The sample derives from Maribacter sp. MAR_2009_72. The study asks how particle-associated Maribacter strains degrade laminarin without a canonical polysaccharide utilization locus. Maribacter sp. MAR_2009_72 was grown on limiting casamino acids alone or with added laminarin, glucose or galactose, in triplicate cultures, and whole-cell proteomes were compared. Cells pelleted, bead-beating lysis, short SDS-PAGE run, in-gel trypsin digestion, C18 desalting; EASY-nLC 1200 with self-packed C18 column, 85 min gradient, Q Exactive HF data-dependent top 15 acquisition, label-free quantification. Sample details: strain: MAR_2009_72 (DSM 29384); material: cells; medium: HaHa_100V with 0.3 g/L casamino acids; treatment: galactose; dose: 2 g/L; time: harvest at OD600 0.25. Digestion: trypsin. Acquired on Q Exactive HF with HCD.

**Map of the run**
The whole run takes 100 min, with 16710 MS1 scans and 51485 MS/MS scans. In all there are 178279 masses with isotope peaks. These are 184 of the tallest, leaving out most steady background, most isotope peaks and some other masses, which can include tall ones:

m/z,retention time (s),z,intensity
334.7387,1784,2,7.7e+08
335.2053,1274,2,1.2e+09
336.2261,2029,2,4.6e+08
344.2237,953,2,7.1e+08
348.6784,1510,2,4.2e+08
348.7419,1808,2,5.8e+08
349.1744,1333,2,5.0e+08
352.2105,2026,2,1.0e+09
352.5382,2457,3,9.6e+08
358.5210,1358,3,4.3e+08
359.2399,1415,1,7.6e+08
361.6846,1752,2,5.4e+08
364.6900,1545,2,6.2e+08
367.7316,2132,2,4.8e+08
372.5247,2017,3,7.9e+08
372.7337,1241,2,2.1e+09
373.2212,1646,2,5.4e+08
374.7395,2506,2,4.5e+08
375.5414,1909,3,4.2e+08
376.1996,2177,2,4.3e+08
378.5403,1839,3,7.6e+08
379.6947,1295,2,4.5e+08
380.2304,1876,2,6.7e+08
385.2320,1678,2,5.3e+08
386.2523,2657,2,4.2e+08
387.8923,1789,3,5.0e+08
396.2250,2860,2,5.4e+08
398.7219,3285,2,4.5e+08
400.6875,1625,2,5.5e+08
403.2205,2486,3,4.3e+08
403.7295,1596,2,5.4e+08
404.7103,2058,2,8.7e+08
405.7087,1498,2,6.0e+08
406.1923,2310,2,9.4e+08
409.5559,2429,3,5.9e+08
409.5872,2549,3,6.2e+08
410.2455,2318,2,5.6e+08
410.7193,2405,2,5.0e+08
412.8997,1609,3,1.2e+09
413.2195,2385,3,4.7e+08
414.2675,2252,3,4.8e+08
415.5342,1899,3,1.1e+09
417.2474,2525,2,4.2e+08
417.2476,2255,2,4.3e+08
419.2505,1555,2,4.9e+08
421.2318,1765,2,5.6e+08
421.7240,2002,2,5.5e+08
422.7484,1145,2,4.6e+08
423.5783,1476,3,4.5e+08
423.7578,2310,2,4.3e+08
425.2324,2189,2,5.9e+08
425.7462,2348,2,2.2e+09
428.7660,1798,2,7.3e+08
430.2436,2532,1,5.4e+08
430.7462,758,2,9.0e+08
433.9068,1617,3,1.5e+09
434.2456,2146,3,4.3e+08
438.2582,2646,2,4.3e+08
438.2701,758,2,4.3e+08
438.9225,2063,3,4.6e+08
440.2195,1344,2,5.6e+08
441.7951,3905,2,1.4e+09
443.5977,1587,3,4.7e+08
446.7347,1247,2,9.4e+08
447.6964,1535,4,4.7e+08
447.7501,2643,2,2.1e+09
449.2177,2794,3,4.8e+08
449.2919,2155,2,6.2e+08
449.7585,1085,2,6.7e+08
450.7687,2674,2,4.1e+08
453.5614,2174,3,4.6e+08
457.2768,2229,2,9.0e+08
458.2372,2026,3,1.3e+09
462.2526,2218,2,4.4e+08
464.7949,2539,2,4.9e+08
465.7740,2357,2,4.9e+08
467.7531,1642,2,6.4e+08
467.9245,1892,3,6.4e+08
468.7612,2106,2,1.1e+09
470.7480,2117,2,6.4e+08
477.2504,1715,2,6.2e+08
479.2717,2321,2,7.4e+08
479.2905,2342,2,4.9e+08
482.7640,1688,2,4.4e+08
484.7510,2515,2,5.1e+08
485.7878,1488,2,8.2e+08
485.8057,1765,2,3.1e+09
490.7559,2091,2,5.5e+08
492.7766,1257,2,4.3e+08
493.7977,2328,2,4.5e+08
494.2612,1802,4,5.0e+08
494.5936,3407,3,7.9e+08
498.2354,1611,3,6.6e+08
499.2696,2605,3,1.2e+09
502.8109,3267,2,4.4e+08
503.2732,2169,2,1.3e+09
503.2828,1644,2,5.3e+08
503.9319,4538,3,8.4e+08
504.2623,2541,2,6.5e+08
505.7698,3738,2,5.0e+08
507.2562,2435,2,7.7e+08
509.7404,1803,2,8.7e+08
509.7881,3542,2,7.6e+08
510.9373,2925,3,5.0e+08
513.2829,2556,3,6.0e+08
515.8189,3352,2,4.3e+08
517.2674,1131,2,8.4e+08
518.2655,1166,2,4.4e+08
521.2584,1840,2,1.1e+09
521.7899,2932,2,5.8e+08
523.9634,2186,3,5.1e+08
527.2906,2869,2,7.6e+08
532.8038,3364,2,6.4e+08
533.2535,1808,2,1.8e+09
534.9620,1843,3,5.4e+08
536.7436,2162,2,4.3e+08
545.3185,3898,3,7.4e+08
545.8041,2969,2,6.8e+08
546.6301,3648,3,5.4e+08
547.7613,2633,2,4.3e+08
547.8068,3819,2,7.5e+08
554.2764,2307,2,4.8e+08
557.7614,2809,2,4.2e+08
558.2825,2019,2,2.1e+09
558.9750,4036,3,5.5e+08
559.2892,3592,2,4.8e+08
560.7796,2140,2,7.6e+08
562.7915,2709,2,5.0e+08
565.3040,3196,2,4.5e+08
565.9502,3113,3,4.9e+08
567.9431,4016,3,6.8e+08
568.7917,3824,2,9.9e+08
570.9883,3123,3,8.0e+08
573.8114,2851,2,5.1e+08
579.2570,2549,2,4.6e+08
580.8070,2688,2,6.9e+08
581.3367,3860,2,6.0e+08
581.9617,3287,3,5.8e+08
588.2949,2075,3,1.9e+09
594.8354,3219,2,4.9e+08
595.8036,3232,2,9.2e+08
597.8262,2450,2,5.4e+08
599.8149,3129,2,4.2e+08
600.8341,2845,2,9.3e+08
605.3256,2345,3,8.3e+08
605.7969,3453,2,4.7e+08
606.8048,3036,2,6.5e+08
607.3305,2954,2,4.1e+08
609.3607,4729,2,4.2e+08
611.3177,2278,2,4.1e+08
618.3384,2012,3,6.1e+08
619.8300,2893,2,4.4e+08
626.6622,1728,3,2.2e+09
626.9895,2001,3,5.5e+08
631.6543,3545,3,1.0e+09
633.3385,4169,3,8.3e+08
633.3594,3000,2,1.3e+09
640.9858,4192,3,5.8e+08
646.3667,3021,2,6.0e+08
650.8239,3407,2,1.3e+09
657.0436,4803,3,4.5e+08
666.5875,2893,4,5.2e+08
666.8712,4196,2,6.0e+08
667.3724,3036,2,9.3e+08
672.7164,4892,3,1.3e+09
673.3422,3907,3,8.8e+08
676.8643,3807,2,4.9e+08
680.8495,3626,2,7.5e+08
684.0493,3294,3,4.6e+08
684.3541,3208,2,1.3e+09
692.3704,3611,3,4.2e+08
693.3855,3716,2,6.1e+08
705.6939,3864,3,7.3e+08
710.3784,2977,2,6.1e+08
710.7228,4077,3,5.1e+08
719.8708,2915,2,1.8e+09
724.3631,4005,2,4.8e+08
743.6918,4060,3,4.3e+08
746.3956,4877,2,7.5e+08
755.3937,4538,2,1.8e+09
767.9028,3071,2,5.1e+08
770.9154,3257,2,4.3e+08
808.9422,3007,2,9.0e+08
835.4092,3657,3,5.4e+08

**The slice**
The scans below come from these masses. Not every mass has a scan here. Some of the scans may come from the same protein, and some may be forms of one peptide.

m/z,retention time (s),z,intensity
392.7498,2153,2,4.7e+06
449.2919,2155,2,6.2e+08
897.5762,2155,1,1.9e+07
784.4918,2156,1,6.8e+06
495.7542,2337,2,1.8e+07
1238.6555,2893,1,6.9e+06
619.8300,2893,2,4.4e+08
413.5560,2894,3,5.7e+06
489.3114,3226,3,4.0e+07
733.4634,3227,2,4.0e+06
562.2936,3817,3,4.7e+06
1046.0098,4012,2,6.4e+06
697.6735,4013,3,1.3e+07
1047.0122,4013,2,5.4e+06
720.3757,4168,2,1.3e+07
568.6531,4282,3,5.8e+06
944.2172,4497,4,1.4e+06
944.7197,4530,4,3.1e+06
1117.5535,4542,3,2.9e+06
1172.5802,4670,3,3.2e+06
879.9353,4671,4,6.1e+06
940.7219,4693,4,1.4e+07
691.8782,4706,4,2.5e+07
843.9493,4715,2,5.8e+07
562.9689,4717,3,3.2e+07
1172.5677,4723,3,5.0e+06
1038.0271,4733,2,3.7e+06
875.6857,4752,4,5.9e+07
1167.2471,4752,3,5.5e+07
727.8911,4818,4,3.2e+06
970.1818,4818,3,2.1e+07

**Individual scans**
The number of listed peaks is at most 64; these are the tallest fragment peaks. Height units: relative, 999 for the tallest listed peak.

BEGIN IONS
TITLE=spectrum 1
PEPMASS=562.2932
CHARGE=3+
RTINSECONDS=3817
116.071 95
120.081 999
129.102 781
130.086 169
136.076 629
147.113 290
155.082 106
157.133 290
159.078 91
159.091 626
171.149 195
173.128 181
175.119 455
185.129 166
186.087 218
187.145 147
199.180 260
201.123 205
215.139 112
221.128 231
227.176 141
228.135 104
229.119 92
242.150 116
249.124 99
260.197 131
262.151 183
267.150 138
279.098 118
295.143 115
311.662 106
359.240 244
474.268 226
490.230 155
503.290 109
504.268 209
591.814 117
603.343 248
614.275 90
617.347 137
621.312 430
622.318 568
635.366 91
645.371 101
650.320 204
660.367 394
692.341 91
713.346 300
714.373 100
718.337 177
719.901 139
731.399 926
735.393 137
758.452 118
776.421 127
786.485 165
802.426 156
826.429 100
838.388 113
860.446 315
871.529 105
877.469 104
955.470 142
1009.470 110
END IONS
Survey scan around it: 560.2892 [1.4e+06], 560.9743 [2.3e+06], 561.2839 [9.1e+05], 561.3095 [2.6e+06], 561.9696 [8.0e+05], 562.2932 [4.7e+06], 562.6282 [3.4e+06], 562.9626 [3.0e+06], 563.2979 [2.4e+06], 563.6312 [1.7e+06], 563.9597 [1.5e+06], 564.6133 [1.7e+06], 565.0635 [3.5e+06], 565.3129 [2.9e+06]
Sequence: MKFFIDTANLDEIK (prob. 0.90)
From: Probable transaldolase (tal, A0A1H4TWE6, Maribacter dokdonensis)
Fragment annotation: y1 = 147.11 | y2 = 260.20 | y4 = 504.27 | y5 = 617.35 | y6 = 731.40 | y7 = 802.43 | b12 2+ = 713.35 | y1-H2O = 129.10 | y1-NH3 = 130.09 | y6-NH3 = 714.37 | immonium F = 120.08

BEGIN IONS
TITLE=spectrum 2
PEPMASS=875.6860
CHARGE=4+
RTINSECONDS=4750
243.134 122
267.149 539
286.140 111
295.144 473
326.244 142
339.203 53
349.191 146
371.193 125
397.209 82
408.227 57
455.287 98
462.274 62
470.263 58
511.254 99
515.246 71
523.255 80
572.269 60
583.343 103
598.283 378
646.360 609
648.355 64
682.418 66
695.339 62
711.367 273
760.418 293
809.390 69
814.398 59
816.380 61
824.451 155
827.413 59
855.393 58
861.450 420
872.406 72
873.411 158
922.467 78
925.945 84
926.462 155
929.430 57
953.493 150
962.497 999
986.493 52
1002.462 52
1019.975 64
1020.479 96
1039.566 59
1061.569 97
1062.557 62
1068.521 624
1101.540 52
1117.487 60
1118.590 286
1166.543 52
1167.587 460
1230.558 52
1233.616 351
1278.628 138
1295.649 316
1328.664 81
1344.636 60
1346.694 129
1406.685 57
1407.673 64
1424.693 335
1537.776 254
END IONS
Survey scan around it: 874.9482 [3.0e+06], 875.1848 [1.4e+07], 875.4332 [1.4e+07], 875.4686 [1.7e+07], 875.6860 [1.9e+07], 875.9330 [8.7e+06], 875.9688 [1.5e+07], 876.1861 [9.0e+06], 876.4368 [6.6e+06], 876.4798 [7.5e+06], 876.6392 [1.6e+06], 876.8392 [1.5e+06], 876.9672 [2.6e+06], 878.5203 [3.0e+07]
Sequence: FFIDTANLDEIKEAQDM(ox)GVLDGVTTNPSLMAK (prob. 0.90)
From: a variant or close relative of Probable transaldolase (tal, A0A1H4TWE6, Maribacter dokdonensis)
Fragment annotation: y3 = 349.19 | y4 = 462.27 | y6 = 646.36 | y8 = 861.45 | y9 = 962.50 | y10 = 1061.57 | y11 = 1118.59 | y12 = 1233.62 | y13 = 1346.69 | y22 2+ = 1167.59 | b2 = 295.14 | b3 = 408.23 | b4 = 523.26 | b6 = 695.34 | b7 = 809.39 | b8 = 922.47 | b10 = 1166.54 | b16 2+ = 925.95 | a2 = 267.15 | int EI = 243.13 | int LDG = 286.14

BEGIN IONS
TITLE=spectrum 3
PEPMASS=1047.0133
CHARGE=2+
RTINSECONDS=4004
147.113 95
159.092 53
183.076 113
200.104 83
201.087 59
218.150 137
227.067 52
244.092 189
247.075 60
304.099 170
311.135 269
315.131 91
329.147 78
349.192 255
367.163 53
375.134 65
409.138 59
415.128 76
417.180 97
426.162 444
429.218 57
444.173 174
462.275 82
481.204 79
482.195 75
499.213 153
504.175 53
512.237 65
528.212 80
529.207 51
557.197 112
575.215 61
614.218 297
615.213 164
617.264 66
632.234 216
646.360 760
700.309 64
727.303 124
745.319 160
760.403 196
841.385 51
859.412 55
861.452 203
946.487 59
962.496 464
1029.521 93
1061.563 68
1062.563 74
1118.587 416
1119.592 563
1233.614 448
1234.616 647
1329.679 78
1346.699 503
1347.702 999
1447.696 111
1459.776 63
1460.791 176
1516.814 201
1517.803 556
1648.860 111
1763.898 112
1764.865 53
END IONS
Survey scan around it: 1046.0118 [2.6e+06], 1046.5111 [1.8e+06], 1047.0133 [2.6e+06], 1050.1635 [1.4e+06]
Sequence: EAQDMGILDGVTTNPSLMAK picked at isotope +2 (prob. 0.99)
From: Probable transaldolase (tal, A0A1H4TWE6, Maribacter dokdonensis)
Fragment annotation: y1 = 147.11 | y2 = 218.15 | y3 = 349.19 | y4 = 462.28 | y6 = 646.36 | y7 = 760.40 | y8 = 861.45 | y9 = 962.50 | y10 = 1061.56 | y11 = 1118.59 | y12 = 1233.61 | y13 = 1346.70 | y14 = 1459.78 | y15 = 1516.81 | b2 = 201.09 | b3 = 329.15 | b4 = 444.17 | b5 = 575.22 | b6 = 632.23 | b7 = 745.32 | y13-NH3 = 1329.68 | b2-H2O = 183.08 | b3-H2O = 311.14 | b4-H2O = 426.16 | b6-NH3 = 615.21 | b7-H2O = 727.30 | b8-NH3 = 841.39 | int AQ = 200.10 | int QD = 244.09 | int DM = 247.08 | int DMG = 304.10 | int AQD = 315.13 | int QDM = 375.13 | int DMGI = 417.18 | int PSLM = 429.22 | y10 isotope = 1062.56 | y11 isotope = 1119.59 | y12 isotope = 1234.62 | y13 isotope = 1347.70 | y14 isotope = 1460.79

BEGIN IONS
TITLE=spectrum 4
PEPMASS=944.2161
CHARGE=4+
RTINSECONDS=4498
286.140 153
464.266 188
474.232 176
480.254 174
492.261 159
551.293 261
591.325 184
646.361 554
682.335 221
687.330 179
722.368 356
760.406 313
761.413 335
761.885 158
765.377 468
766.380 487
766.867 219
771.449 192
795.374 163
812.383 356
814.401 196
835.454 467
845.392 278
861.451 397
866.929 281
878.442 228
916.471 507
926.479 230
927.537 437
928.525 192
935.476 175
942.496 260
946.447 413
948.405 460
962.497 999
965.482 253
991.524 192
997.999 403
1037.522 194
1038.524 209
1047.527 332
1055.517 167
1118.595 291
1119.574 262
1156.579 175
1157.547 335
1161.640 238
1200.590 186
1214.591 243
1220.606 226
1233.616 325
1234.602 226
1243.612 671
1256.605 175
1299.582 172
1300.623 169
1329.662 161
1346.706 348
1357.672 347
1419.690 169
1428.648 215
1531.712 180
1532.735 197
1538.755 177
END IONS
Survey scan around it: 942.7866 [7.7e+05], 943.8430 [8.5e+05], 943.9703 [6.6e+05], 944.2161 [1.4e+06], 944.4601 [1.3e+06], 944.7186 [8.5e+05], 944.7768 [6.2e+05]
Sequence: MKFFIDTANLDEIKEAQDM(ox)GILDGVTTNPSLMAK picked at isotope +1 (prob. 0.90)
From: Probable transaldolase (tal, A0A1H4TWE6, Maribacter dokdonensis)
Fragment annotation: y6 = 646.36 | y7 = 760.41 | y8 = 861.45 | y9 = 962.50 | y11 = 1118.60 | y12 = 1233.62 | y13 = 1346.71 | y33 3+ = 1214.59 | b13 = 1538.76 | b17 2+ = 998.00 | b18 2+ = 1055.52 | b20 2+ = 1157.55 | y11-NH3 2+ = 551.29 | y13-NH3 = 1329.66 | b6-NH3 = 765.38 | int LDG = 286.14 | y7 isotope = 761.41 | b6-NH3 isotope = 766.38

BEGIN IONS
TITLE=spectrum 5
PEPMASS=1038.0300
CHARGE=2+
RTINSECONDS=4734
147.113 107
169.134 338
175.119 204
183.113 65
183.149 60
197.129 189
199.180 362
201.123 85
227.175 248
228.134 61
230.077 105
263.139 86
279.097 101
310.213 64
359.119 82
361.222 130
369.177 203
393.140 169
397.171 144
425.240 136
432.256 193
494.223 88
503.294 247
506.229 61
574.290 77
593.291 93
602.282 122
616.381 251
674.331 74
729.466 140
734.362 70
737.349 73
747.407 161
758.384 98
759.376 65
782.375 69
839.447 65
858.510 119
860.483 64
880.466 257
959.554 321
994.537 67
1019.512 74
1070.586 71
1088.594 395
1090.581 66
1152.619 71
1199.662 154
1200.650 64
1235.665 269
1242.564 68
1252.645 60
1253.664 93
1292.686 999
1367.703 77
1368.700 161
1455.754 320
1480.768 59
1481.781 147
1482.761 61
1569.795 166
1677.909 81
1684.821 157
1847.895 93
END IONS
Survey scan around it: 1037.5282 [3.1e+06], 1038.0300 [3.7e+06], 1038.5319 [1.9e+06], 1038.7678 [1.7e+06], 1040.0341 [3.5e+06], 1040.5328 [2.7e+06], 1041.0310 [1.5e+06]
Sequence: LIYDNYGFETEILAASVR picked at isotope +1 (prob. 0.99)
From: Probable transaldolase (tal, A0A1H4TWE6, Maribacter dokdonensis)
Fragment annotation: y1 = 175.12 | y3 = 361.22 | y4 = 432.26 | y5 = 503.29 | y6 = 616.38 | y7 = 729.47 | y8 = 858.51 | y9 = 959.55 | y10 = 1088.59 | y11 = 1235.67 | y12 = 1292.69 | y13 = 1455.75 | y14 = 1569.80 | y15 = 1684.82 | y16 = 1847.90 | b2 = 227.18 | b6 = 782.38 | y10-H2O = 1070.59 | b5-NH3 = 602.28 | a2 = 199.18 | int DN = 230.08 | int YD = 279.10 | int YDN = 393.14 | int IYDN = 506.23

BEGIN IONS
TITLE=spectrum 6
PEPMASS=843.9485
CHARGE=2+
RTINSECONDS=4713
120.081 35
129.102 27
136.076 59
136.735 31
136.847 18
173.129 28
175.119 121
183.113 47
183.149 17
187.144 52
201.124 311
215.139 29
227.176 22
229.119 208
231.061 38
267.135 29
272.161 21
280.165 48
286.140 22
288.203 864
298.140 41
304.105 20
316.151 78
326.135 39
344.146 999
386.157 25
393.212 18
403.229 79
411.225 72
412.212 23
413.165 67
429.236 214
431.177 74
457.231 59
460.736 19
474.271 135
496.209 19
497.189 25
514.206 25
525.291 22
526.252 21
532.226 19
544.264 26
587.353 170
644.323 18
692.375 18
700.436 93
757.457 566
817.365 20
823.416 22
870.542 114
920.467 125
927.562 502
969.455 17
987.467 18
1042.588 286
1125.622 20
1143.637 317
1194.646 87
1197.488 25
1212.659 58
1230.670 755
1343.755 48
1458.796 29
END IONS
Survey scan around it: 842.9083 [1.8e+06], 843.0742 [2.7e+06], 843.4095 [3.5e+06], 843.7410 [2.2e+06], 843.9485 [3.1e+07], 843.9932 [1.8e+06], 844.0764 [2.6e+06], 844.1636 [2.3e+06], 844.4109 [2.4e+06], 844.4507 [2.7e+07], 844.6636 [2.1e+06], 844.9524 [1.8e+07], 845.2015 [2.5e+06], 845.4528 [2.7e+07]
Sequence: LDDISTDGLGLIADIR (prob. 0.99)
From: Probable transaldolase (tal, A0A1H4TWE6, Maribacter dokdonensis)
Fragment annotation: y1 = 175.12 | y2 = 288.20 | y3 = 403.23 | y4 = 474.27 | y5 = 587.35 | y6 = 700.44 | y7 = 757.46 | y8 = 870.54 | y9 = 927.56 | y10 = 1042.59 | y11 = 1143.64 | y12 = 1230.67 | y13 = 1343.76 | b2 = 229.12 | b3 = 344.15 | b4 = 457.23 | b5 = 544.26 | b8 = 817.37 | b10 = 987.47 | y11-H2O = 1125.62 | y12-H2O = 1212.66 | b3-H2O = 326.14 | b5-H2O = 526.25 | b10-H2O = 969.46 | a2 = 201.12 | a3 = 316.15 | a4 = 429.24 | int LI = 227.18 | int DD = 231.06 | int DGL = 286.14 | int DDIS = 431.18

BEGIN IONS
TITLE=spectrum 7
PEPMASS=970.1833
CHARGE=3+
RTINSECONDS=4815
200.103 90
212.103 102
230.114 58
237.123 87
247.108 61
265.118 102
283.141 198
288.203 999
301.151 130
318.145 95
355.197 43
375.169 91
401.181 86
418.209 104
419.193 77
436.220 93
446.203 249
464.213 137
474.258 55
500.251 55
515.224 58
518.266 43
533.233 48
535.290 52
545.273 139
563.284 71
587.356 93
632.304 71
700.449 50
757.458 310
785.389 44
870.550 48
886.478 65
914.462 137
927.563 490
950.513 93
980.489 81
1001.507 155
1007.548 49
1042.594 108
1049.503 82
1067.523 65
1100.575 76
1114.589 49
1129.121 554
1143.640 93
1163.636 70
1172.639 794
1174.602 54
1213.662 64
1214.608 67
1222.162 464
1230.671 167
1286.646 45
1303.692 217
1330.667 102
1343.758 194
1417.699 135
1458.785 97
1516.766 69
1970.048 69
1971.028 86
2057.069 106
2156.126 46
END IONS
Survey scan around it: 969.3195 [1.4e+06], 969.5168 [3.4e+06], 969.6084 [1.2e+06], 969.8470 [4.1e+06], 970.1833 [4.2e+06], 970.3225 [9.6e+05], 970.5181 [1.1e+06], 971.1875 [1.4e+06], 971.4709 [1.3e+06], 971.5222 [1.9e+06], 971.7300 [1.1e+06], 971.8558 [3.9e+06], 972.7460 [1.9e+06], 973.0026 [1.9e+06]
Sequence: AGATYVSPFIGRLDDISTDGLGLIADIR picked at isotope +2 (prob. 0.99)
From: Probable transaldolase (tal, A0A1H4TWE6, Maribacter dokdonensis)
Fragment annotation: y2 = 288.20 | y5 = 587.36 | y7 = 757.46 | y8 = 870.55 | y9 = 927.56 | y10 = 1042.59 | y11 = 1143.64 | y12 = 1230.67 | y13 = 1343.76 | y14 = 1458.79 | y18 2+ = 950.51 | y21 2+ = 1129.12 | y22 2+ = 1172.64 | y23 2+ = 1222.16 | y24 2+ = 1303.69 | b3 = 200.10 | b4 = 301.15 | b5 = 464.21 | b6 = 563.28 | y12-NH3 = 1213.66 | y22-H2O 2+ = 1163.64 | b4-H2O = 283.14 | b5-H2O = 446.20 | b6-H2O = 545.27 | b7-H2O = 632.30 | a5 = 436.22 | a6 = 535.29 | int GAT-H2O = 212.10 | int GAT = 230.11 | int TY-CO = 237.12 | int TY-H2O = 247.11 | int TY = 265.12 | int RLDD = 500.25

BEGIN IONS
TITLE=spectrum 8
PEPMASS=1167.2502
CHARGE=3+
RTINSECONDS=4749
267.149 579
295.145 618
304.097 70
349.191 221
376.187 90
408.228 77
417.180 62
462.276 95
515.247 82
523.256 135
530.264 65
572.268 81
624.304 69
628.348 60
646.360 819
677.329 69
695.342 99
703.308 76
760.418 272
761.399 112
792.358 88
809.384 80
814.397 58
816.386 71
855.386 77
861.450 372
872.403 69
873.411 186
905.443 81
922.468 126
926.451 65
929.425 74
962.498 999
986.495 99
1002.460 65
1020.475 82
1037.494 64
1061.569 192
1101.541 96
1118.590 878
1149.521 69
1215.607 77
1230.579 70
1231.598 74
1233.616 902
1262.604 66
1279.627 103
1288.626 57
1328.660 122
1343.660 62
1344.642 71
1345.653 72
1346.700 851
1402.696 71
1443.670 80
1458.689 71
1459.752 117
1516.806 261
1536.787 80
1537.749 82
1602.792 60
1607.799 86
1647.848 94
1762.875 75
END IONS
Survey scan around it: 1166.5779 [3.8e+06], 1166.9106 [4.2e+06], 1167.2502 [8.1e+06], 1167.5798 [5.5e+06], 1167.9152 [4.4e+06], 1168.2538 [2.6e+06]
Sequence: FFIDTANLDEIKEAQDMGILDGVTTNPSLMAK picked at isotope +2 (prob. 0.80) / FFIDTANLDEIKEAQ(deam)DMGILDGVTTNPSLMAK picked at isotope +1 (prob. 0.15)
Either deamidation, or the instrument picked a heavier isotope.
From: Probable transaldolase (tal, A0A1H4TWE6, Maribacter dokdonensis)
Fragment annotation (best match): y3 = 349.19 | y4 = 462.28 | y6 = 646.36 | y8 = 861.45 | y9 = 962.50 | y10 = 1061.57 | y11 = 1118.59 | y12 = 1233.62 | y13 = 1346.70 | y15 = 1516.81 | y16 = 1647.85 | y17 = 1762.88 | y24 2+ = 1288.63 | b2 = 295.15 | b3 = 408.23 | b4 = 523.26 | b5 = 624.30 | b6 = 695.34 | b7 = 809.38 | b8 = 922.47 | b9 = 1037.49 | b11 = 1279.63 | b14 = 1607.80 | y6-H2O = 628.35 | y12-H2O = 1215.61 | b6-H2O = 677.33 | b7-NH3 = 792.36 | b8-NH3 = 905.44 | b9-NH3 = 1020.48 | b10-NH3 = 1149.52 | b11-NH3 = 1262.60 | a2 = 267.15 | int DMG = 304.10 | int FID = 376.19 | int DMGI = 417.18

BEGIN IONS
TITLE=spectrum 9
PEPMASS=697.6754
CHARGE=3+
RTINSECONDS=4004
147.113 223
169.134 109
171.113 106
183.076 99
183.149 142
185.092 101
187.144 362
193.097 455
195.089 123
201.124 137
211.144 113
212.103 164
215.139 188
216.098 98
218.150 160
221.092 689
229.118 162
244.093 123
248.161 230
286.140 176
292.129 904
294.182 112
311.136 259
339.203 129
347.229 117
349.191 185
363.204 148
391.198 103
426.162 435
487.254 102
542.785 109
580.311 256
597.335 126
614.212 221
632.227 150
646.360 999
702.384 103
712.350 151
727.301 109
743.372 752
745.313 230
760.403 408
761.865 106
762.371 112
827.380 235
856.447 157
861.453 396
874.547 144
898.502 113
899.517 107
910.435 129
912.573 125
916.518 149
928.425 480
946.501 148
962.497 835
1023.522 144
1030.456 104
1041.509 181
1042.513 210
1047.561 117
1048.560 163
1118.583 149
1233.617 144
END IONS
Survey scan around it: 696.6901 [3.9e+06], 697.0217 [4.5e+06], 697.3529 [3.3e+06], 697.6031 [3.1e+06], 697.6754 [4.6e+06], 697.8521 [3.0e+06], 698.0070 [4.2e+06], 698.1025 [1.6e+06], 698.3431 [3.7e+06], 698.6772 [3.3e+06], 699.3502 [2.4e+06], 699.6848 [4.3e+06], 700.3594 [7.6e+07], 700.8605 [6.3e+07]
Sequence: EAQDMGILDGVTTNPSLMAK (prob. 0.99)
From: Probable transaldolase (tal, A0A1H4TWE6, Maribacter dokdonensis)
Fragment annotation: y1 = 147.11 | y2 = 218.15 | y3 = 349.19 | y6 = 646.36 | y7 = 760.40 | y8 = 861.45 | y9 = 962.50 | y11 = 1118.58 | y12 = 1233.62 | b7 = 745.31 | b10 = 1030.46 | y2-NH3 = 201.12 | y7-NH3 = 743.37 | b2-H2O = 183.08 | b3-H2O = 311.14 | b4-H2O = 426.16 | b7-H2O = 727.30 | int GI = 171.11 | int PS = 185.09 | int NP = 212.10 | int TN = 216.10 | int LD = 229.12 | int QD = 244.09 | int LDG = 286.14

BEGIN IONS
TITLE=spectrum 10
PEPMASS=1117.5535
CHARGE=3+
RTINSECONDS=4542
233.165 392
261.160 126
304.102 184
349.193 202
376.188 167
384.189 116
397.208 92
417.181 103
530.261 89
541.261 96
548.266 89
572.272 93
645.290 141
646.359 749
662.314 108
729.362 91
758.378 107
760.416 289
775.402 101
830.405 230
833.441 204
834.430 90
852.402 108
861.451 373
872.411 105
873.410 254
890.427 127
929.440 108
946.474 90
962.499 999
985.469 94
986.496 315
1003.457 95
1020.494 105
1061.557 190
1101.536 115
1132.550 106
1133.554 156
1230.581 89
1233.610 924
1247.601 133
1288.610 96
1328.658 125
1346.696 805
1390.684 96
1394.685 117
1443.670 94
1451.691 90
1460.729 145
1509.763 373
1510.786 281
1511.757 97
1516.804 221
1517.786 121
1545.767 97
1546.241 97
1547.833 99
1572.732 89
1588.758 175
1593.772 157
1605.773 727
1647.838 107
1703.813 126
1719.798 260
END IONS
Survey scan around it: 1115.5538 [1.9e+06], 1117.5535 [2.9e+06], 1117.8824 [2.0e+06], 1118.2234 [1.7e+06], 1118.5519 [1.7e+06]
Against scan 9, this peptide measures about 1259.63 Da heavier. The peaks in common include scan 9's y3, y6, y7, y8, y9 and y12.
Sequence: FIDTANLDEIKEAQDMGILDGVTTNPSLMAK (prob. 0.99)
From: Probable transaldolase (tal, A0A1H4TWE6, Maribacter dokdonensis)
Fragment annotation: y3 = 349.19 | y6 = 646.36 | y7 = 760.42 | y8 = 861.45 | y9 = 962.50 | y10 = 1061.56 | y12 = 1233.61 | y13 = 1346.70 | y15 = 1516.80 | y16 = 1647.84 | y24 2+ = 1288.61 | y29 2+ = 1545.77 | b2 = 261.16 | b3 = 376.19 | b5 = 548.27 | b6 = 662.31 | b7 = 775.40 | b8 = 890.43 | b10 = 1132.55 | b13 = 1460.73 | b14 = 1588.76 | b15 = 1703.81 | b15 2+ = 852.40 | y21-NH3 2+ = 1101.54 | b5-H2O = 530.26 | b6-NH3 = 645.29 | b7-NH3 = 758.38 | b8-H2O = 872.41 | b8-NH3 = 873.41 | b30-H2O 2+ = 1593.77 | a2 = 233.17 | int DMGI = 417.18

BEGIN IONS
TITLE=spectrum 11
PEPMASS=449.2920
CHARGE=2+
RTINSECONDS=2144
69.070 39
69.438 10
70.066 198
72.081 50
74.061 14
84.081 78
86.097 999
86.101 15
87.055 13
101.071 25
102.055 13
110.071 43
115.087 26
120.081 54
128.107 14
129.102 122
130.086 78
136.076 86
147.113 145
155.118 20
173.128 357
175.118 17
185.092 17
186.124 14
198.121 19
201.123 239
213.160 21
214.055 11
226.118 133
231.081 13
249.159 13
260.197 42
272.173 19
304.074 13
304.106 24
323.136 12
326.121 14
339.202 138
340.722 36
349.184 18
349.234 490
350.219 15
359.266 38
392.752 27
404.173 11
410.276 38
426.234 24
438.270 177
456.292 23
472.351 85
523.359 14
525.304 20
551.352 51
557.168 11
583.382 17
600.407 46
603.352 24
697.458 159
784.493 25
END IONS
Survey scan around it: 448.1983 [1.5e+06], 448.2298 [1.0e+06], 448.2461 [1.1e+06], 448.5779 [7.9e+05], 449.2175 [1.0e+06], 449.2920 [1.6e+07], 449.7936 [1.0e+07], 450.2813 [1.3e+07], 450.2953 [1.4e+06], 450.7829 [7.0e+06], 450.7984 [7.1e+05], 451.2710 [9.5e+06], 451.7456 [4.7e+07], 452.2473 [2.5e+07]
Sequence: ISPQIVIK (prob. 0.99)
From: Probable transaldolase (tal, A0A1H4TWE6, Maribacter dokdonensis)
Fragment annotation: y1 = 147.11 | y2 = 260.20 | y3 = 359.27 | y4 = 472.35 | y5 = 600.41 | y6 = 697.46 | y6 2+ = 349.23 | y7 = 784.49 | y7 2+ = 392.75 | b2 = 201.12 | b4 = 426.23 | y1-H2O = 129.10 | y1-NH3 = 130.09 | y5-NH3 = 583.38 | y6-NH3 2+ = 340.72 | a2 = 173.13 | int SP = 185.09 | int PQ-CO = 198.12 | int IV = 213.16 | int PQ = 226.12 | int PQI = 339.20 | int PQIV = 438.27 | int PQIVI = 551.35 | immonium P = 70.07 | immonium V = 72.08 | immonium K-NH3 = 84.08 | immonium L/I = 86.10 | immonium Q = 101.07

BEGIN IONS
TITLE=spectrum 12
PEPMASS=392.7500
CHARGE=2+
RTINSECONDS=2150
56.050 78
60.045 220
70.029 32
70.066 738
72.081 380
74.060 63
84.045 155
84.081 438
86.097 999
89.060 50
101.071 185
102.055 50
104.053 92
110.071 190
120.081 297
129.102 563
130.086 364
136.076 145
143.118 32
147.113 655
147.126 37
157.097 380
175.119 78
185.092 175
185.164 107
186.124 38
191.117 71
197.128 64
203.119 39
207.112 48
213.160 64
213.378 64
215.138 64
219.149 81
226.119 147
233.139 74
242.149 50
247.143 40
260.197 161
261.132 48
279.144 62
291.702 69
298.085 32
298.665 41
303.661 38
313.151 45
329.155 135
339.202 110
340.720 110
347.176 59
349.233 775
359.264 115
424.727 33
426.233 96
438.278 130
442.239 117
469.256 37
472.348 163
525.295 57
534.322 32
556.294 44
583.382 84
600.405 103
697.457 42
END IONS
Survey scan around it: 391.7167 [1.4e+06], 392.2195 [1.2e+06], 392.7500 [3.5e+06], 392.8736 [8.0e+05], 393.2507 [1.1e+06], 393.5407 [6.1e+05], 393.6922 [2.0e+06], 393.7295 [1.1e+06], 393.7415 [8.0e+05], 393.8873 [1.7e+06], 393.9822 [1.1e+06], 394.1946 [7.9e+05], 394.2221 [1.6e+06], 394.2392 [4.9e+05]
Relative to scan 11, the neutral mass is about 113.08 Da lighter. Recurring here: that scan's y1, y2, y3, y4, y5, y6 and y6 2+. Shifted by that mass: that scan's b4 to 313.15 (b3 here).
Sequence: SPQIVIK (prob. 0.99)
From: Probable transaldolase (tal, A0A1H4TWE6, Maribacter dokdonensis)
Fragment annotation: y1 = 147.11 | y2 = 260.20 | y3 = 359.26 | y4 = 472.35 | y5 = 600.41 | y6 = 697.46 | y6 2+ = 349.23 | b2 = 185.09 | b3 = 313.15 | b4 = 426.23 | y1-H2O = 129.10 | y1-NH3 = 130.09 | y5-NH3 = 583.38 | y6-NH3 2+ = 340.72 | a1 = 60.05 | a2 = 157.10 | int IV-CO = 185.16 | int IV = 213.16 | int PQ = 226.12 | int QI = 242.15 | int PQI = 339.20 | immonium P = 70.07 | immonium V = 72.08 | immonium Q-NH3 = 84.05 | immonium K-NH3 = 84.08 | immonium L/I = 86.10 | immonium Q = 101.07

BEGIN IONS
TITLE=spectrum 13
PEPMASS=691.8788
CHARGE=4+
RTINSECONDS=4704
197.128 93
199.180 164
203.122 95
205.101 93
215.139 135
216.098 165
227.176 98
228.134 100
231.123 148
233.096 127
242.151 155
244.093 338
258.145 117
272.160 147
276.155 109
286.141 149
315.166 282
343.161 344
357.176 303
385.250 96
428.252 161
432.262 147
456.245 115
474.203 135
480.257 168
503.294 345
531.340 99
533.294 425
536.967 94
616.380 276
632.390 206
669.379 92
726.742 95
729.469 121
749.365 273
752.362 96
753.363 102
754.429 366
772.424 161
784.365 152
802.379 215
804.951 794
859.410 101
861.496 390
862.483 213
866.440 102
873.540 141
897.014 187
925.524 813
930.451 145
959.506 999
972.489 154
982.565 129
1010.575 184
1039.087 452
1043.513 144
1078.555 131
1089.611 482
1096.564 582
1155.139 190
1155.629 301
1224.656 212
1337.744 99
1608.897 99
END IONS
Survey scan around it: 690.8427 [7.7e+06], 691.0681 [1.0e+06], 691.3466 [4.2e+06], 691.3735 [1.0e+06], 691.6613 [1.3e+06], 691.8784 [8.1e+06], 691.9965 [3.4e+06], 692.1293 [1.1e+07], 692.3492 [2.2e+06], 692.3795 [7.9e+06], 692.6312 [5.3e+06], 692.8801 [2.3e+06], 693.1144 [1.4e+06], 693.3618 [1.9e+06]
Sequence: IGADVMTGGLGAITGLLKHPLTDSGLEK (prob. 0.99)
From: Probable transaldolase (tal, A0A1H4TWE6, Maribacter dokdonensis)
Fragment annotation: y2 = 276.16 | y5 = 533.29 | y7 = 749.37 | y9 = 959.51 | y9 2+ = 480.26 | y10 = 1096.56 | y11 = 1224.66 | y12 = 1337.74 | y12 2+ = 669.38 | y14 2+ = 754.43 | y14 3+ = 503.29 | y15 = 1608.90 | y15 2+ = 804.95 | y15 3+ = 536.97 | y16 2+ = 861.50 | y17 2+ = 897.01 | y18 2+ = 925.52 | y20 2+ = 1010.58 | y21 2+ = 1039.09 | y22 2+ = 1089.61 | y22 3+ = 726.74 | y23 2+ = 1155.14 | b3 = 242.15 | b4 = 357.18 | b5 = 456.25 | b9 = 802.38 | b11 = 972.49 | b12 = 1043.51 | y2-H2O = 258.15 | y4-H2O = 428.25 | y10-H2O = 1078.56 | b9-H2O = 784.37 | int IT-H2O = 197.13 | int LL-CO = 199.18 | int MT-CO = 205.10 | int IT = 215.14 | int TGG = 216.10 | int LL = 227.18 | int GGL = 228.13 | int MT = 233.10 | int GAD = 244.09 | int ITG = 272.16 | int ADV = 286.14 | int GADV = 343.16

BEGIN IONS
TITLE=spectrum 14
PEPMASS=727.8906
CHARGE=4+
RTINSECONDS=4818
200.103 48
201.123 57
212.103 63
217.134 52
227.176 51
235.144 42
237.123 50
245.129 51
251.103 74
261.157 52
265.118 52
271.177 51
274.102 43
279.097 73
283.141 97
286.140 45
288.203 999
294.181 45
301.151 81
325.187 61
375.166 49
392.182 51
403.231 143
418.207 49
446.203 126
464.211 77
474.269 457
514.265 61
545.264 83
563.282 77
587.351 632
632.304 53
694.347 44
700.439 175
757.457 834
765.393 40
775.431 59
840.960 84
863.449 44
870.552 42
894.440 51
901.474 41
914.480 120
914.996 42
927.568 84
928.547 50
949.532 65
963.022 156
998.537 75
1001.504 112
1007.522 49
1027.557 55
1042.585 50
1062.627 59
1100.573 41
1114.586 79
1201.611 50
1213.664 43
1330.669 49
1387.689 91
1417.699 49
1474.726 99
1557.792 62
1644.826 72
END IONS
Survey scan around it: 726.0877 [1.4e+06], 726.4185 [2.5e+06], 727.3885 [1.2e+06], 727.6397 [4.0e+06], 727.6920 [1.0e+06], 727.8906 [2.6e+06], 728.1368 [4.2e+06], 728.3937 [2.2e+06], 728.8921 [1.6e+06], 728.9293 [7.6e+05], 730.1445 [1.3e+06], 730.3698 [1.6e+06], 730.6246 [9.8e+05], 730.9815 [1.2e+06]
Sequence: AGATYVSPFIGRLDDISTDGLGLIADIR picked at isotope +2 (prob. 0.99)
From: Probable transaldolase (tal, A0A1H4TWE6, Maribacter dokdonensis)
Fragment annotation: y2 = 288.20 | y3 = 403.23 | y4 = 474.27 | y5 = 587.35 | y5 2+ = 294.18 | y6 = 700.44 | y7 = 757.46 | y8 = 870.55 | y9 = 927.57 | y10 = 1042.59 | b3 = 200.10 | b4 = 301.15 | b5 = 464.21 | b6 = 563.28 | b9 = 894.44 | b10 = 1007.52 | y2-NH3 = 271.18 | y12-NH3 = 1213.66 | y19-NH3 2+ = 998.54 | b4-H2O = 283.14 | b5-H2O = 446.20 | b6-H2O = 545.26 | b7-H2O = 632.30 | int IS = 201.12 | int PF-CO = 217.13 | int LI = 227.18 | int TY-CO = 237.12 | int PF = 245.13 | int TY = 265.12 | int TDG = 274.10 | int DGL = 286.14

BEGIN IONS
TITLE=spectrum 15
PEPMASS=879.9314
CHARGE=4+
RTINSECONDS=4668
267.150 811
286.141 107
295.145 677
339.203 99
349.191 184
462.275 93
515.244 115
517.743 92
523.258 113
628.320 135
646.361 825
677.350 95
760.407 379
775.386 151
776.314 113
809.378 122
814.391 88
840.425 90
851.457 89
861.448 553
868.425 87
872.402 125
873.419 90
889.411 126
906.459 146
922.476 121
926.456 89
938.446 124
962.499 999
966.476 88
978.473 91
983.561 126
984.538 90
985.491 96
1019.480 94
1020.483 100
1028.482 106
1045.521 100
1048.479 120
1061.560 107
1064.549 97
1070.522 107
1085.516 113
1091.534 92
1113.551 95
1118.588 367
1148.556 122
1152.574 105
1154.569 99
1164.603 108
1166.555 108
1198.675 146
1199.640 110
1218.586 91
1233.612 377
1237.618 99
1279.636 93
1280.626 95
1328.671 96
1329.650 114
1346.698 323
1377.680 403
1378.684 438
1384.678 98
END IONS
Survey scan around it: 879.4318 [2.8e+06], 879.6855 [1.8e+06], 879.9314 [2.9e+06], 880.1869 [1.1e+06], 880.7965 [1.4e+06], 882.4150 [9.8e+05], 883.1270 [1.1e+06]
Sequence: FFIDTANLDEIKEAQDM(ox)GILDGVTTNPSLMAK picked at isotope +3 (prob. 0.65) / FFIDTANLDEIKEAQ(deam)DM(ox)GILDGVTTNPSLMAK picked at isotope +2 (prob. 0.35)
Either deamidation, or the instrument picked a heavier isotope.
From: Probable transaldolase (tal, A0A1H4TWE6, Maribacter dokdonensis)
Fragment annotation (best match): y3 = 349.19 | y4 = 462.28 | y6 = 646.36 | y7 = 760.41 | y8 = 861.45 | y9 = 962.50 | y10 = 1061.56 | y11 = 1118.59 | y12 = 1233.61 | y13 = 1346.70 | b2 = 295.15 | b4 = 523.26 | b7 = 809.38 | b8 = 922.48 | b10 = 1166.56 | b11 = 1279.64 | b15 2+ = 868.43 | b25 2+ = 1377.68 | y13-H2O = 1328.67 | y13-NH3 = 1329.65 | b9-H2O = 1019.48 | b9-NH3 = 1020.48 | b22-NH3 2+ = 1218.59 | a2 = 267.15 | int LDG = 286.14

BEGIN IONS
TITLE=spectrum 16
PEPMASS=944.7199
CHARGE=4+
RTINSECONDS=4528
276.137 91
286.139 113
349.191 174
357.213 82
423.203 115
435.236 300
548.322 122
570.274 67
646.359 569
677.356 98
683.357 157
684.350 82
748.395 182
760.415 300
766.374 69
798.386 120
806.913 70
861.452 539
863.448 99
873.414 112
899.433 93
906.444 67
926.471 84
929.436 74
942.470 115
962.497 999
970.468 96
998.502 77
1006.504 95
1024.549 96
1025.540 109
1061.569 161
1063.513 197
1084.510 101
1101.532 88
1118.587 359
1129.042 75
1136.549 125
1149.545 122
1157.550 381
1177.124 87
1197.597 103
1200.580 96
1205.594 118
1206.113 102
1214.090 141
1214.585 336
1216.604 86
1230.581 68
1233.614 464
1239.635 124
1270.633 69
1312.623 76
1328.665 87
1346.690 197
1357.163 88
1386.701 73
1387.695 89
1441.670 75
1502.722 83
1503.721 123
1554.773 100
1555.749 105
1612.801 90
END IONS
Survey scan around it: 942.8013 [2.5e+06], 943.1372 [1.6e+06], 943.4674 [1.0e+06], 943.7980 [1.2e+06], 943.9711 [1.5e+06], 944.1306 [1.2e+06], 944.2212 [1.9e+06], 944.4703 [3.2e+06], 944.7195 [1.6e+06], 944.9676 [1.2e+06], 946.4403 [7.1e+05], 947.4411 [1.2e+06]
Sequence: M(ox)KFFIDTANLDEIKEAQDMGILDGVTTNPSLMAK picked at isotope +3 (prob. 0.99)
From: Probable transaldolase (tal, A0A1H4TWE6, Maribacter dokdonensis)
Fragment annotation: y3 = 349.19 | y6 = 646.36 | y7 = 760.42 | y8 = 861.45 | y9 = 962.50 | y10 = 1061.57 | y11 = 1118.59 | y12 = 1233.61 | y13 = 1346.69 | b2 = 276.14 | b3 = 423.20 | b4 = 570.27 | b5 = 683.36 | b6 = 798.39 | b7 = 899.43 | b8 = 970.47 | b9 = 1084.51 | b10 = 1197.60 | b11 = 1312.62 | b12 = 1441.67 | b13 = 1554.77 | b15 2+ = 906.44 | b18 2+ = 1063.51 | b19 2+ = 1129.04 | b20 2+ = 1157.55 | b21 2+ = 1214.09 | b22 2+ = 1270.63 | b29 2+ = 1612.80 | y12-NH3 = 1216.60 | y17-NH3 2+ = 873.41 | y21-NH3 2+ = 1101.53 | b28-NH3 2+ = 1555.75 | a8 = 942.47 | int LDG = 286.14 | b21 2+ isotope = 1214.59

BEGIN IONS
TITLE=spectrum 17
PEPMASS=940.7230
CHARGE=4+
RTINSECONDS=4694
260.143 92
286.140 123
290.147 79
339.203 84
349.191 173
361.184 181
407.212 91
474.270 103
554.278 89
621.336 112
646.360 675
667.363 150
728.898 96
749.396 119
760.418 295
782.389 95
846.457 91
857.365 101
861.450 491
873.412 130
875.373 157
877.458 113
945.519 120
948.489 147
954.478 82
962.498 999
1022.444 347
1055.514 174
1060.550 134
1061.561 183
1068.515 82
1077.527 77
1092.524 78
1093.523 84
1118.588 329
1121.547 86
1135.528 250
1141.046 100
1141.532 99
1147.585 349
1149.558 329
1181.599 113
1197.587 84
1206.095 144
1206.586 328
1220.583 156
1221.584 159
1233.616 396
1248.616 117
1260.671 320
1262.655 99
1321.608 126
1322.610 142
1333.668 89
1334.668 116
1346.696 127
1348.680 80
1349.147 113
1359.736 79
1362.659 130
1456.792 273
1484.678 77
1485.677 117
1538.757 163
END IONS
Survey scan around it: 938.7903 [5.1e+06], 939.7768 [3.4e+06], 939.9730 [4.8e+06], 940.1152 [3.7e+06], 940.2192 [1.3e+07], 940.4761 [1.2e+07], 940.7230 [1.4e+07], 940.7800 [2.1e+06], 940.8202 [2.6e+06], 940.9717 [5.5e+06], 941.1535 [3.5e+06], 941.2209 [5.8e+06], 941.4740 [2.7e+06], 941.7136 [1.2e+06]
Sequence: MKFFIDTANLDEIKEAQDMGILDGVTTNPSLMAK picked at isotope +3 (prob. 0.98)
From: Probable transaldolase (tal, A0A1H4TWE6, Maribacter dokdonensis)
Fragment annotation: y3 = 349.19 | y6 = 646.36 | y8 = 861.45 | y9 = 962.50 | y10 = 1061.56 | y11 = 1118.59 | y12 = 1233.62 | y13 = 1346.70 | b2 = 260.14 | b3 = 407.21 | b4 = 554.28 | b5 = 667.36 | b6 = 782.39 | b8 = 954.48 | b9 = 1068.52 | b10 = 1181.60 | b13 = 1538.76 | b18 2+ = 1055.51 | b20 2+ = 1149.56 | b21 2+ = 1206.10 | b21-NH3 2+ = 1197.59 | int LDG = 286.14

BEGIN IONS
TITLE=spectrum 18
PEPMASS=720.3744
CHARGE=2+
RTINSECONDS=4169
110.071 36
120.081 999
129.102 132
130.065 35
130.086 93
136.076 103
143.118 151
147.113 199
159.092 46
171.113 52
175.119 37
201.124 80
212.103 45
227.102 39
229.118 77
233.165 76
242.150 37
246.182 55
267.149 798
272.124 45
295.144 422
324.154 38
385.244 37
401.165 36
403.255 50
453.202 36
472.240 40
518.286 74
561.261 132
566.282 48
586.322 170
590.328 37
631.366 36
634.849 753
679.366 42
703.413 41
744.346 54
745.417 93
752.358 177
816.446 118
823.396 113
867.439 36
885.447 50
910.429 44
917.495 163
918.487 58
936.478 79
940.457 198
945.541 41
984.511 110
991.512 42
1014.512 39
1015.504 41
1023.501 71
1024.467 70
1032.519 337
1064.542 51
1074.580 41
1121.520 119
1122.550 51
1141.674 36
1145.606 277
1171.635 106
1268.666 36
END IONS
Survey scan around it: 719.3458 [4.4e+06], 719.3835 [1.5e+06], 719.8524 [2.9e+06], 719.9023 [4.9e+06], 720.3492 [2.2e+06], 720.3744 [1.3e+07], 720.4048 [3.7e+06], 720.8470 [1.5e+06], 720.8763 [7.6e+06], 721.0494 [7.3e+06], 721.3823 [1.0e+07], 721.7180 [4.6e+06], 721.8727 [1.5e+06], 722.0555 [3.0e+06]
Sequence: FFIDTANLDE(me)IK (prob. 0.90)
From: Probable transaldolase (tal, A0A1H4TWE6, Maribacter dokdonensis)
Fragment annotation: y1 = 147.11 | y3 = 403.26 | y4 = 518.29 | y5 = 631.37 | y7 = 816.45 | y8 = 917.50 | y9 = 1032.52 | y10 = 1145.61 | b2 = 295.14 | y1-H2O = 129.10 | y1-NH3 = 130.09 | y3-H2O = 385.24 | y9-H2O = 1014.51 | y9-NH3 = 1015.50 | a2 = 267.15 | int ID-CO = 201.12 | int ID = 229.12 | immonium F = 120.08

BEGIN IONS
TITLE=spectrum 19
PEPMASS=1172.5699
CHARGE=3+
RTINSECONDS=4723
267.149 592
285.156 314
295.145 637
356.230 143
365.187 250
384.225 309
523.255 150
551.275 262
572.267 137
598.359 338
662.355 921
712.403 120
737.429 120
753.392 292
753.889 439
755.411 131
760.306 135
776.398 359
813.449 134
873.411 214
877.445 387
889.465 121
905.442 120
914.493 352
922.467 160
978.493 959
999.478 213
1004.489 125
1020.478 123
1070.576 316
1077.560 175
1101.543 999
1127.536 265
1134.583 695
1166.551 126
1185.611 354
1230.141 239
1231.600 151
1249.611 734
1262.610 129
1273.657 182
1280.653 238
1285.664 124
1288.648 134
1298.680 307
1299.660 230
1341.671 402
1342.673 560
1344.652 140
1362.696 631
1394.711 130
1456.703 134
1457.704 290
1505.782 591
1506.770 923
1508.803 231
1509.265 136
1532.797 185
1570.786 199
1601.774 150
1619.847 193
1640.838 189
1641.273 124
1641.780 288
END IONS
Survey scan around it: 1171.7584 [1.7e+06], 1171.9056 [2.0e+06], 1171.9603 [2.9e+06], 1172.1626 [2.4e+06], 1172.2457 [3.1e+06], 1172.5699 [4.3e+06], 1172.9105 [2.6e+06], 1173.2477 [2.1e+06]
Against scan 2, this peptide measures about 15.97 Da heavier. Shared peaks include scan 2's b2, b4 and b8. Moved by the same mass: scan 2's y9 to 978.49, y10 to 1077.56, y11 to 1134.58, y12 to 1249.61, y13 to 1362.70.
Sequence: FFIDTANLDEIKEAQDM(ox)GVLDGVTTNPSLM(ox)AK (prob. 0.90)
From: a variant or close relative of Probable transaldolase (tal, A0A1H4TWE6, Maribacter dokdonensis)
Fragment annotation: y3 = 365.19 | y6 = 662.36 | y7 = 776.40 | y8 = 877.45 | y9 = 978.49 | y10 = 1077.56 | y11 = 1134.58 | y12 = 1249.61 | y13 = 1362.70 | b2 = 295.15 | b4 = 523.26 | b8 = 922.47 | y6-CH4SO = 598.36 | y7-CH4SO = 712.40 | y8-CH4SO = 813.45 | y9-CH4SO = 914.49 | y12-CH4SO = 1185.61 | y12-H2O = 1231.60 | b8-NH3 = 905.44 | b30-NH3 2+ = 1641.27 | a2 = 267.15 | b30-NH3 2+ isotope = 1641.78

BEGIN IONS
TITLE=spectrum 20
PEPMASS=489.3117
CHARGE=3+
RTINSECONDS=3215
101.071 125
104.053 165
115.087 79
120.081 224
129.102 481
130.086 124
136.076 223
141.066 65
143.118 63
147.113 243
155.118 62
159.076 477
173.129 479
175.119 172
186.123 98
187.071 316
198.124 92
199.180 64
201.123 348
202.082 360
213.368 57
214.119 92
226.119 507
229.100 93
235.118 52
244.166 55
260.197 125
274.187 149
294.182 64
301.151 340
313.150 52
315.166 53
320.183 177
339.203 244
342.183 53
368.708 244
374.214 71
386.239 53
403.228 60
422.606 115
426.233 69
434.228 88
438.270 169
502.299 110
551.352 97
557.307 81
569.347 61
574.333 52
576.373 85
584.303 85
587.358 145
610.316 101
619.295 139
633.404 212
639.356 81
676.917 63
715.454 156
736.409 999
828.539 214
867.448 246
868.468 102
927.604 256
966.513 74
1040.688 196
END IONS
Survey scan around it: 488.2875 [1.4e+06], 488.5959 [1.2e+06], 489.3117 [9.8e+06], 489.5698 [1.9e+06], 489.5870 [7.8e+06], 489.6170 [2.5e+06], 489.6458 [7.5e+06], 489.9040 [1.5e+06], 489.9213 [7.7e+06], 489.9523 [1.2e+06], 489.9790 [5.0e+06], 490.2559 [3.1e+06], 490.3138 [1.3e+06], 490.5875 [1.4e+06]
Compared with scan 11, this peptide measures about 568.34 Da heavier. Recurring here: scan 11's b2, b4, y1 and y2. Moved by the same mass, divided by the ion's charge: that scan's y3 to 927.60 (y8 here), y4 to 1040.69 (y9 here), y6 2+ to 633.40 (y11 2+ here), y7 2+ to 676.92 (y12 2+ here).
Sequence: ISPQIVIKVPMIK (prob. 0.99)
From: Probable transaldolase (tal, A0A1H4TWE6, Maribacter dokdonensis)
Fragment annotation: y1 = 147.11 | y2 = 260.20 | y5 = 587.36 | y5 2+ = 294.18 | y6 = 715.45 | y7 = 828.54 | y8 = 927.60 | y9 = 1040.69 | y11 2+ = 633.40 | y11 3+ = 422.61 | y12 2+ = 676.92 | b2 = 201.12 | b4 = 426.23 | y1-H2O = 129.10 | y1-NH3 = 130.09 | y3-NH3 = 374.21 | a2 = 173.13 | int SPQ = 313.15 | int PQI = 339.20 | int PMI = 342.18 | int PQIV = 438.27 | int PQIVI = 551.35 | immonium Q = 101.07 | immonium M = 104.05
Likely also present: DALSNVMPHVEVR, 3+, precursor 489.59. Ions: y1 = 175.12 | b2 = 187.07 | y2 = 274.19 | y3 = 403.23 | y4 = 502.30 | y5 = 639.36 | y6 = 736.41 | y7 = 867.45 | y8 = 966.51

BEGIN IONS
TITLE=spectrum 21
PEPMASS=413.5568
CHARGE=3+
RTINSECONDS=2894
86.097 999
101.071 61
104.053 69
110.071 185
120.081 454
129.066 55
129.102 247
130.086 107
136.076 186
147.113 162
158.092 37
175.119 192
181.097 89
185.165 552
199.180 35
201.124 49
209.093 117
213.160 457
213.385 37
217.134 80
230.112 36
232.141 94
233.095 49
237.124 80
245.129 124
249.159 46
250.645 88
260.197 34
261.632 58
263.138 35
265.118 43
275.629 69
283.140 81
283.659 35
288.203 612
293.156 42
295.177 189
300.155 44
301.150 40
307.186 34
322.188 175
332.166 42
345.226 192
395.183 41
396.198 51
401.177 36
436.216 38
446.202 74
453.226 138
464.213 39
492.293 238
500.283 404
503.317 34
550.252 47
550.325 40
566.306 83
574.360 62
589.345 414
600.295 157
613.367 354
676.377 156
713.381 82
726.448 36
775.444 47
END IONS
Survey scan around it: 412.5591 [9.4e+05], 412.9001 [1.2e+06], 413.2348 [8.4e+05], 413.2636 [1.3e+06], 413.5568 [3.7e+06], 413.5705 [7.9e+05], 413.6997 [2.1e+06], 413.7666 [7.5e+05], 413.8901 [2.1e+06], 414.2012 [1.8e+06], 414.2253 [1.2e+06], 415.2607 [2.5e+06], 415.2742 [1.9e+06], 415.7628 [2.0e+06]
Sequence: AGATYVSPFIGR (prob. 0.99)
From: Probable transaldolase (tal, A0A1H4TWE6, Maribacter dokdonensis)
Fragment annotation: y1 = 175.12 | y2 = 232.14 | y3 = 345.23 | y4 = 492.29 | y5 = 589.35 | y5 2+ = 295.18 | y6 = 676.38 | y7 = 775.44 | b2 = 129.07 | b4 = 301.15 | b5 = 464.21 | y1-NH3 = 158.09 | b4-H2O = 283.14 | b5-H2O = 446.20 | a2 = 101.07 | a5 = 436.22 | int GAT = 230.11 | immonium L/I = 86.10 | immonium F = 120.08 | immonium Y = 136.08

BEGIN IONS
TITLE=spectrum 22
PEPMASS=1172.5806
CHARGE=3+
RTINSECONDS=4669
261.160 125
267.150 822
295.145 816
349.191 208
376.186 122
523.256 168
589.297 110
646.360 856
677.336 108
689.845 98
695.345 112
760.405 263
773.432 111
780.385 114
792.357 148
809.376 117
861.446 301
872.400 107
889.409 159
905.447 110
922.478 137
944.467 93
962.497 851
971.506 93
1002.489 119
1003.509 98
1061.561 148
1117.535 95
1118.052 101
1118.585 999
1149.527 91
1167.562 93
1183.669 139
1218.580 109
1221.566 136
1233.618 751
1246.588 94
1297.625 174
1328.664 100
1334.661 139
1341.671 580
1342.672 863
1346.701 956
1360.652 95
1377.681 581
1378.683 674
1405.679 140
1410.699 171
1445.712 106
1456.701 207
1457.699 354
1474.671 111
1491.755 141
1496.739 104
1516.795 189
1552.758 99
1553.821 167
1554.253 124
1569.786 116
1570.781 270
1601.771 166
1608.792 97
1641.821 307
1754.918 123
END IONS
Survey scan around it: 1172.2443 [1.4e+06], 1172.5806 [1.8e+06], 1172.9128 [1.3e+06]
Sequence: FFIDTANLDEIKEAQDM(ox)GILDGVTTNPSLMAK picked at isotope +2 (prob. 0.90)
From: Probable transaldolase (tal, A0A1H4TWE6, Maribacter dokdonensis)
Fragment annotation: y3 = 349.19 | y6 = 646.36 | y7 = 760.41 | y8 = 861.45 | y9 = 962.50 | y10 = 1061.56 | y11 = 1118.59 | y12 = 1233.62 | y13 = 1346.70 | y15 = 1516.80 | y21 2+ = 1118.05 | y27 2+ = 1445.71 | b2 = 295.15 | b4 = 523.26 | b6 = 695.35 | b7 = 809.38 | b8 = 922.48 | b25 2+ = 1377.68 | y30-NH3 2+ = 1601.77 | b6-H2O = 677.34 | b7-NH3 = 792.36 | b8-NH3 = 905.45 | b10-NH3 = 1149.53 | b22-NH3 2+ = 1218.58 | a2 = 267.15 | int FI = 261.16 | int FID = 376.19

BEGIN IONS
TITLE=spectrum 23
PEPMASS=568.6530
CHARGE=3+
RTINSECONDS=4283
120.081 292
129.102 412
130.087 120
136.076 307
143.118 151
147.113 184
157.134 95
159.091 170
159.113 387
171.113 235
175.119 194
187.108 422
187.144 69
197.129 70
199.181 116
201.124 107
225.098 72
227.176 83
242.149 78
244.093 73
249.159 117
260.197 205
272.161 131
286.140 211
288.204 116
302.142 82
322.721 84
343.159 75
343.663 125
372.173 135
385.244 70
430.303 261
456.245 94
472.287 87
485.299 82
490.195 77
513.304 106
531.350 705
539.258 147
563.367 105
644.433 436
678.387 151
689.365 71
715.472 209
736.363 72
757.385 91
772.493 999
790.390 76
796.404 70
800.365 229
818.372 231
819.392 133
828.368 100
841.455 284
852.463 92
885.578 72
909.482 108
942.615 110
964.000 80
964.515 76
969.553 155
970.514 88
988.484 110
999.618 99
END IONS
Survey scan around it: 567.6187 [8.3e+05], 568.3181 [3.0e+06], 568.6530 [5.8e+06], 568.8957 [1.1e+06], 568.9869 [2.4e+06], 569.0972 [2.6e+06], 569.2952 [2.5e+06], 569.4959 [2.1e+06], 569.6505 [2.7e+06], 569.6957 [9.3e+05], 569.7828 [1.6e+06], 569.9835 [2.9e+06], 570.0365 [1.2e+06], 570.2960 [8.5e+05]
Sequence: IGADVM(ox)TGGLGAITGLLK picked at isotope +1 (prob. 0.99)
From: Probable transaldolase (tal, A0A1H4TWE6, Maribacter dokdonensis)
Fragment annotation: y1 = 147.11 | y2 = 260.20 | y3 2+ = 187.14 | y4 = 430.30 | y5 = 531.35 | y6 = 644.43 | y6 2+ = 322.72 | y7 = 715.47 | y8 = 772.49 | y9 = 885.58 | y11 = 999.62 | b2 = 171.11 | b3 = 242.15 | b5 = 456.25 | b9 = 818.37 | b11 = 988.48 | y1-H2O = 129.10 | y1-NH3 = 130.09 | b9-H2O = 800.37 | a2 = 143.12 | int LL-CO = 199.18 | int LL = 227.18 | int GAD = 244.09 | int ITG = 272.16 | int ADV = 286.14 | int GADV = 343.16 | int ITGL = 385.24

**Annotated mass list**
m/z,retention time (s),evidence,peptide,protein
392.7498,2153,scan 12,SPQIVIK,tal
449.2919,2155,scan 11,ISPQIVIK,tal
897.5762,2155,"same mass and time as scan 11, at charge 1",ISPQIVIK,tal
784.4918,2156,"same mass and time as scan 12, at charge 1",SPQIVIK,tal
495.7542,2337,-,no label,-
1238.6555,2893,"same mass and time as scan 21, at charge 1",AGATYVSPFIGR,tal
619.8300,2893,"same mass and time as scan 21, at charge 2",AGATYVSPFIGR,tal
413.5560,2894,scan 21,AGATYVSPFIGR,tal
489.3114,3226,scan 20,ISPQIVIKVPMIK,tal
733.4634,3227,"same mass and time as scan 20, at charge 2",ISPQIVIKVPMIK,tal
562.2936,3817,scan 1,MKFFIDTANLDEIK,tal
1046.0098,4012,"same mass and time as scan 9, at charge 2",EAQDMGILDGVTTNPSLMAK,tal
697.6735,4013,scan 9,EAQDMGILDGVTTNPSLMAK,tal
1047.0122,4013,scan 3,EAQDMGILDGVTTNPSLMAK picked at isotope +2,tal
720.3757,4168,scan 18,FFIDTANLDE(me)IK,tal
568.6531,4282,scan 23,IGADVM(ox)TGGLGAITGLLK picked at isotope +1,tal
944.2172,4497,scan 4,MKFFIDTANLDEIKEAQDM(ox)GILDGVTTNPSLMAK picked at isotope +1,tal
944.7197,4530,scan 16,M(ox)KFFIDTANLDEIKEAQDMGILDGVTTNPSLMAK picked at isotope +3,tal
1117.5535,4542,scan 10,FIDTANLDEIKEAQDMGILDGVTTNPSLMAK,tal
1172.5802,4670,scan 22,FFIDTANLDEIKEAQDM(ox)GILDGVTTNPSLMAK picked at isotope +2,tal
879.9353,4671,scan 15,FFIDTANLDEIKEAQDM(ox)GILDGVTTNPSLMAK picked at isotope +3 (uncertain),tal
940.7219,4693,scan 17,MKFFIDTANLDEIKEAQDMGILDGVTTNPSLMAK picked at isotope +3,tal
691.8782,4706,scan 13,IGADVMTGGLGAITGLLKHPLTDSGLEK,tal
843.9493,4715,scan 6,LDDISTDGLGLIADIR,tal
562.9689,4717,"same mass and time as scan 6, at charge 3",LDDISTDGLGLIADIR,tal
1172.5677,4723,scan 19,FFIDTANLDEIKEAQDM(ox)GVLDGVTTNPSLM(ox)AK,a variant or close relative of tal
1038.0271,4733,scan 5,LIYDNYGFETEILAASVR picked at isotope +1,tal
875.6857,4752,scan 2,FFIDTANLDEIKEAQDM(ox)GVLDGVTTNPSLMAK,a variant or close relative of tal
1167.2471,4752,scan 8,FFIDTANLDEIKEAQDMGILDGVTTNPSLMAK picked at isotope +2 (uncertain),tal
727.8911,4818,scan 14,AGATYVSPFIGRLDDISTDGLGLIADIR picked at isotope +2,tal
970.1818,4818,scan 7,AGATYVSPFIGRLDDISTDGLGLIADIR picked at isotope +2,tal

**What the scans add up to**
- Scans 1, 2, 3, 4, 5, 6, 7, 8, 9, 10, 11, 12, 13, 14, 15, 16, 17, 18, 19, 20, 21, 22 and 23: 16 peptides of Probable transaldolase (tal, A0A1H4TWE6, Maribacter dokdonensis) or of its close relatives.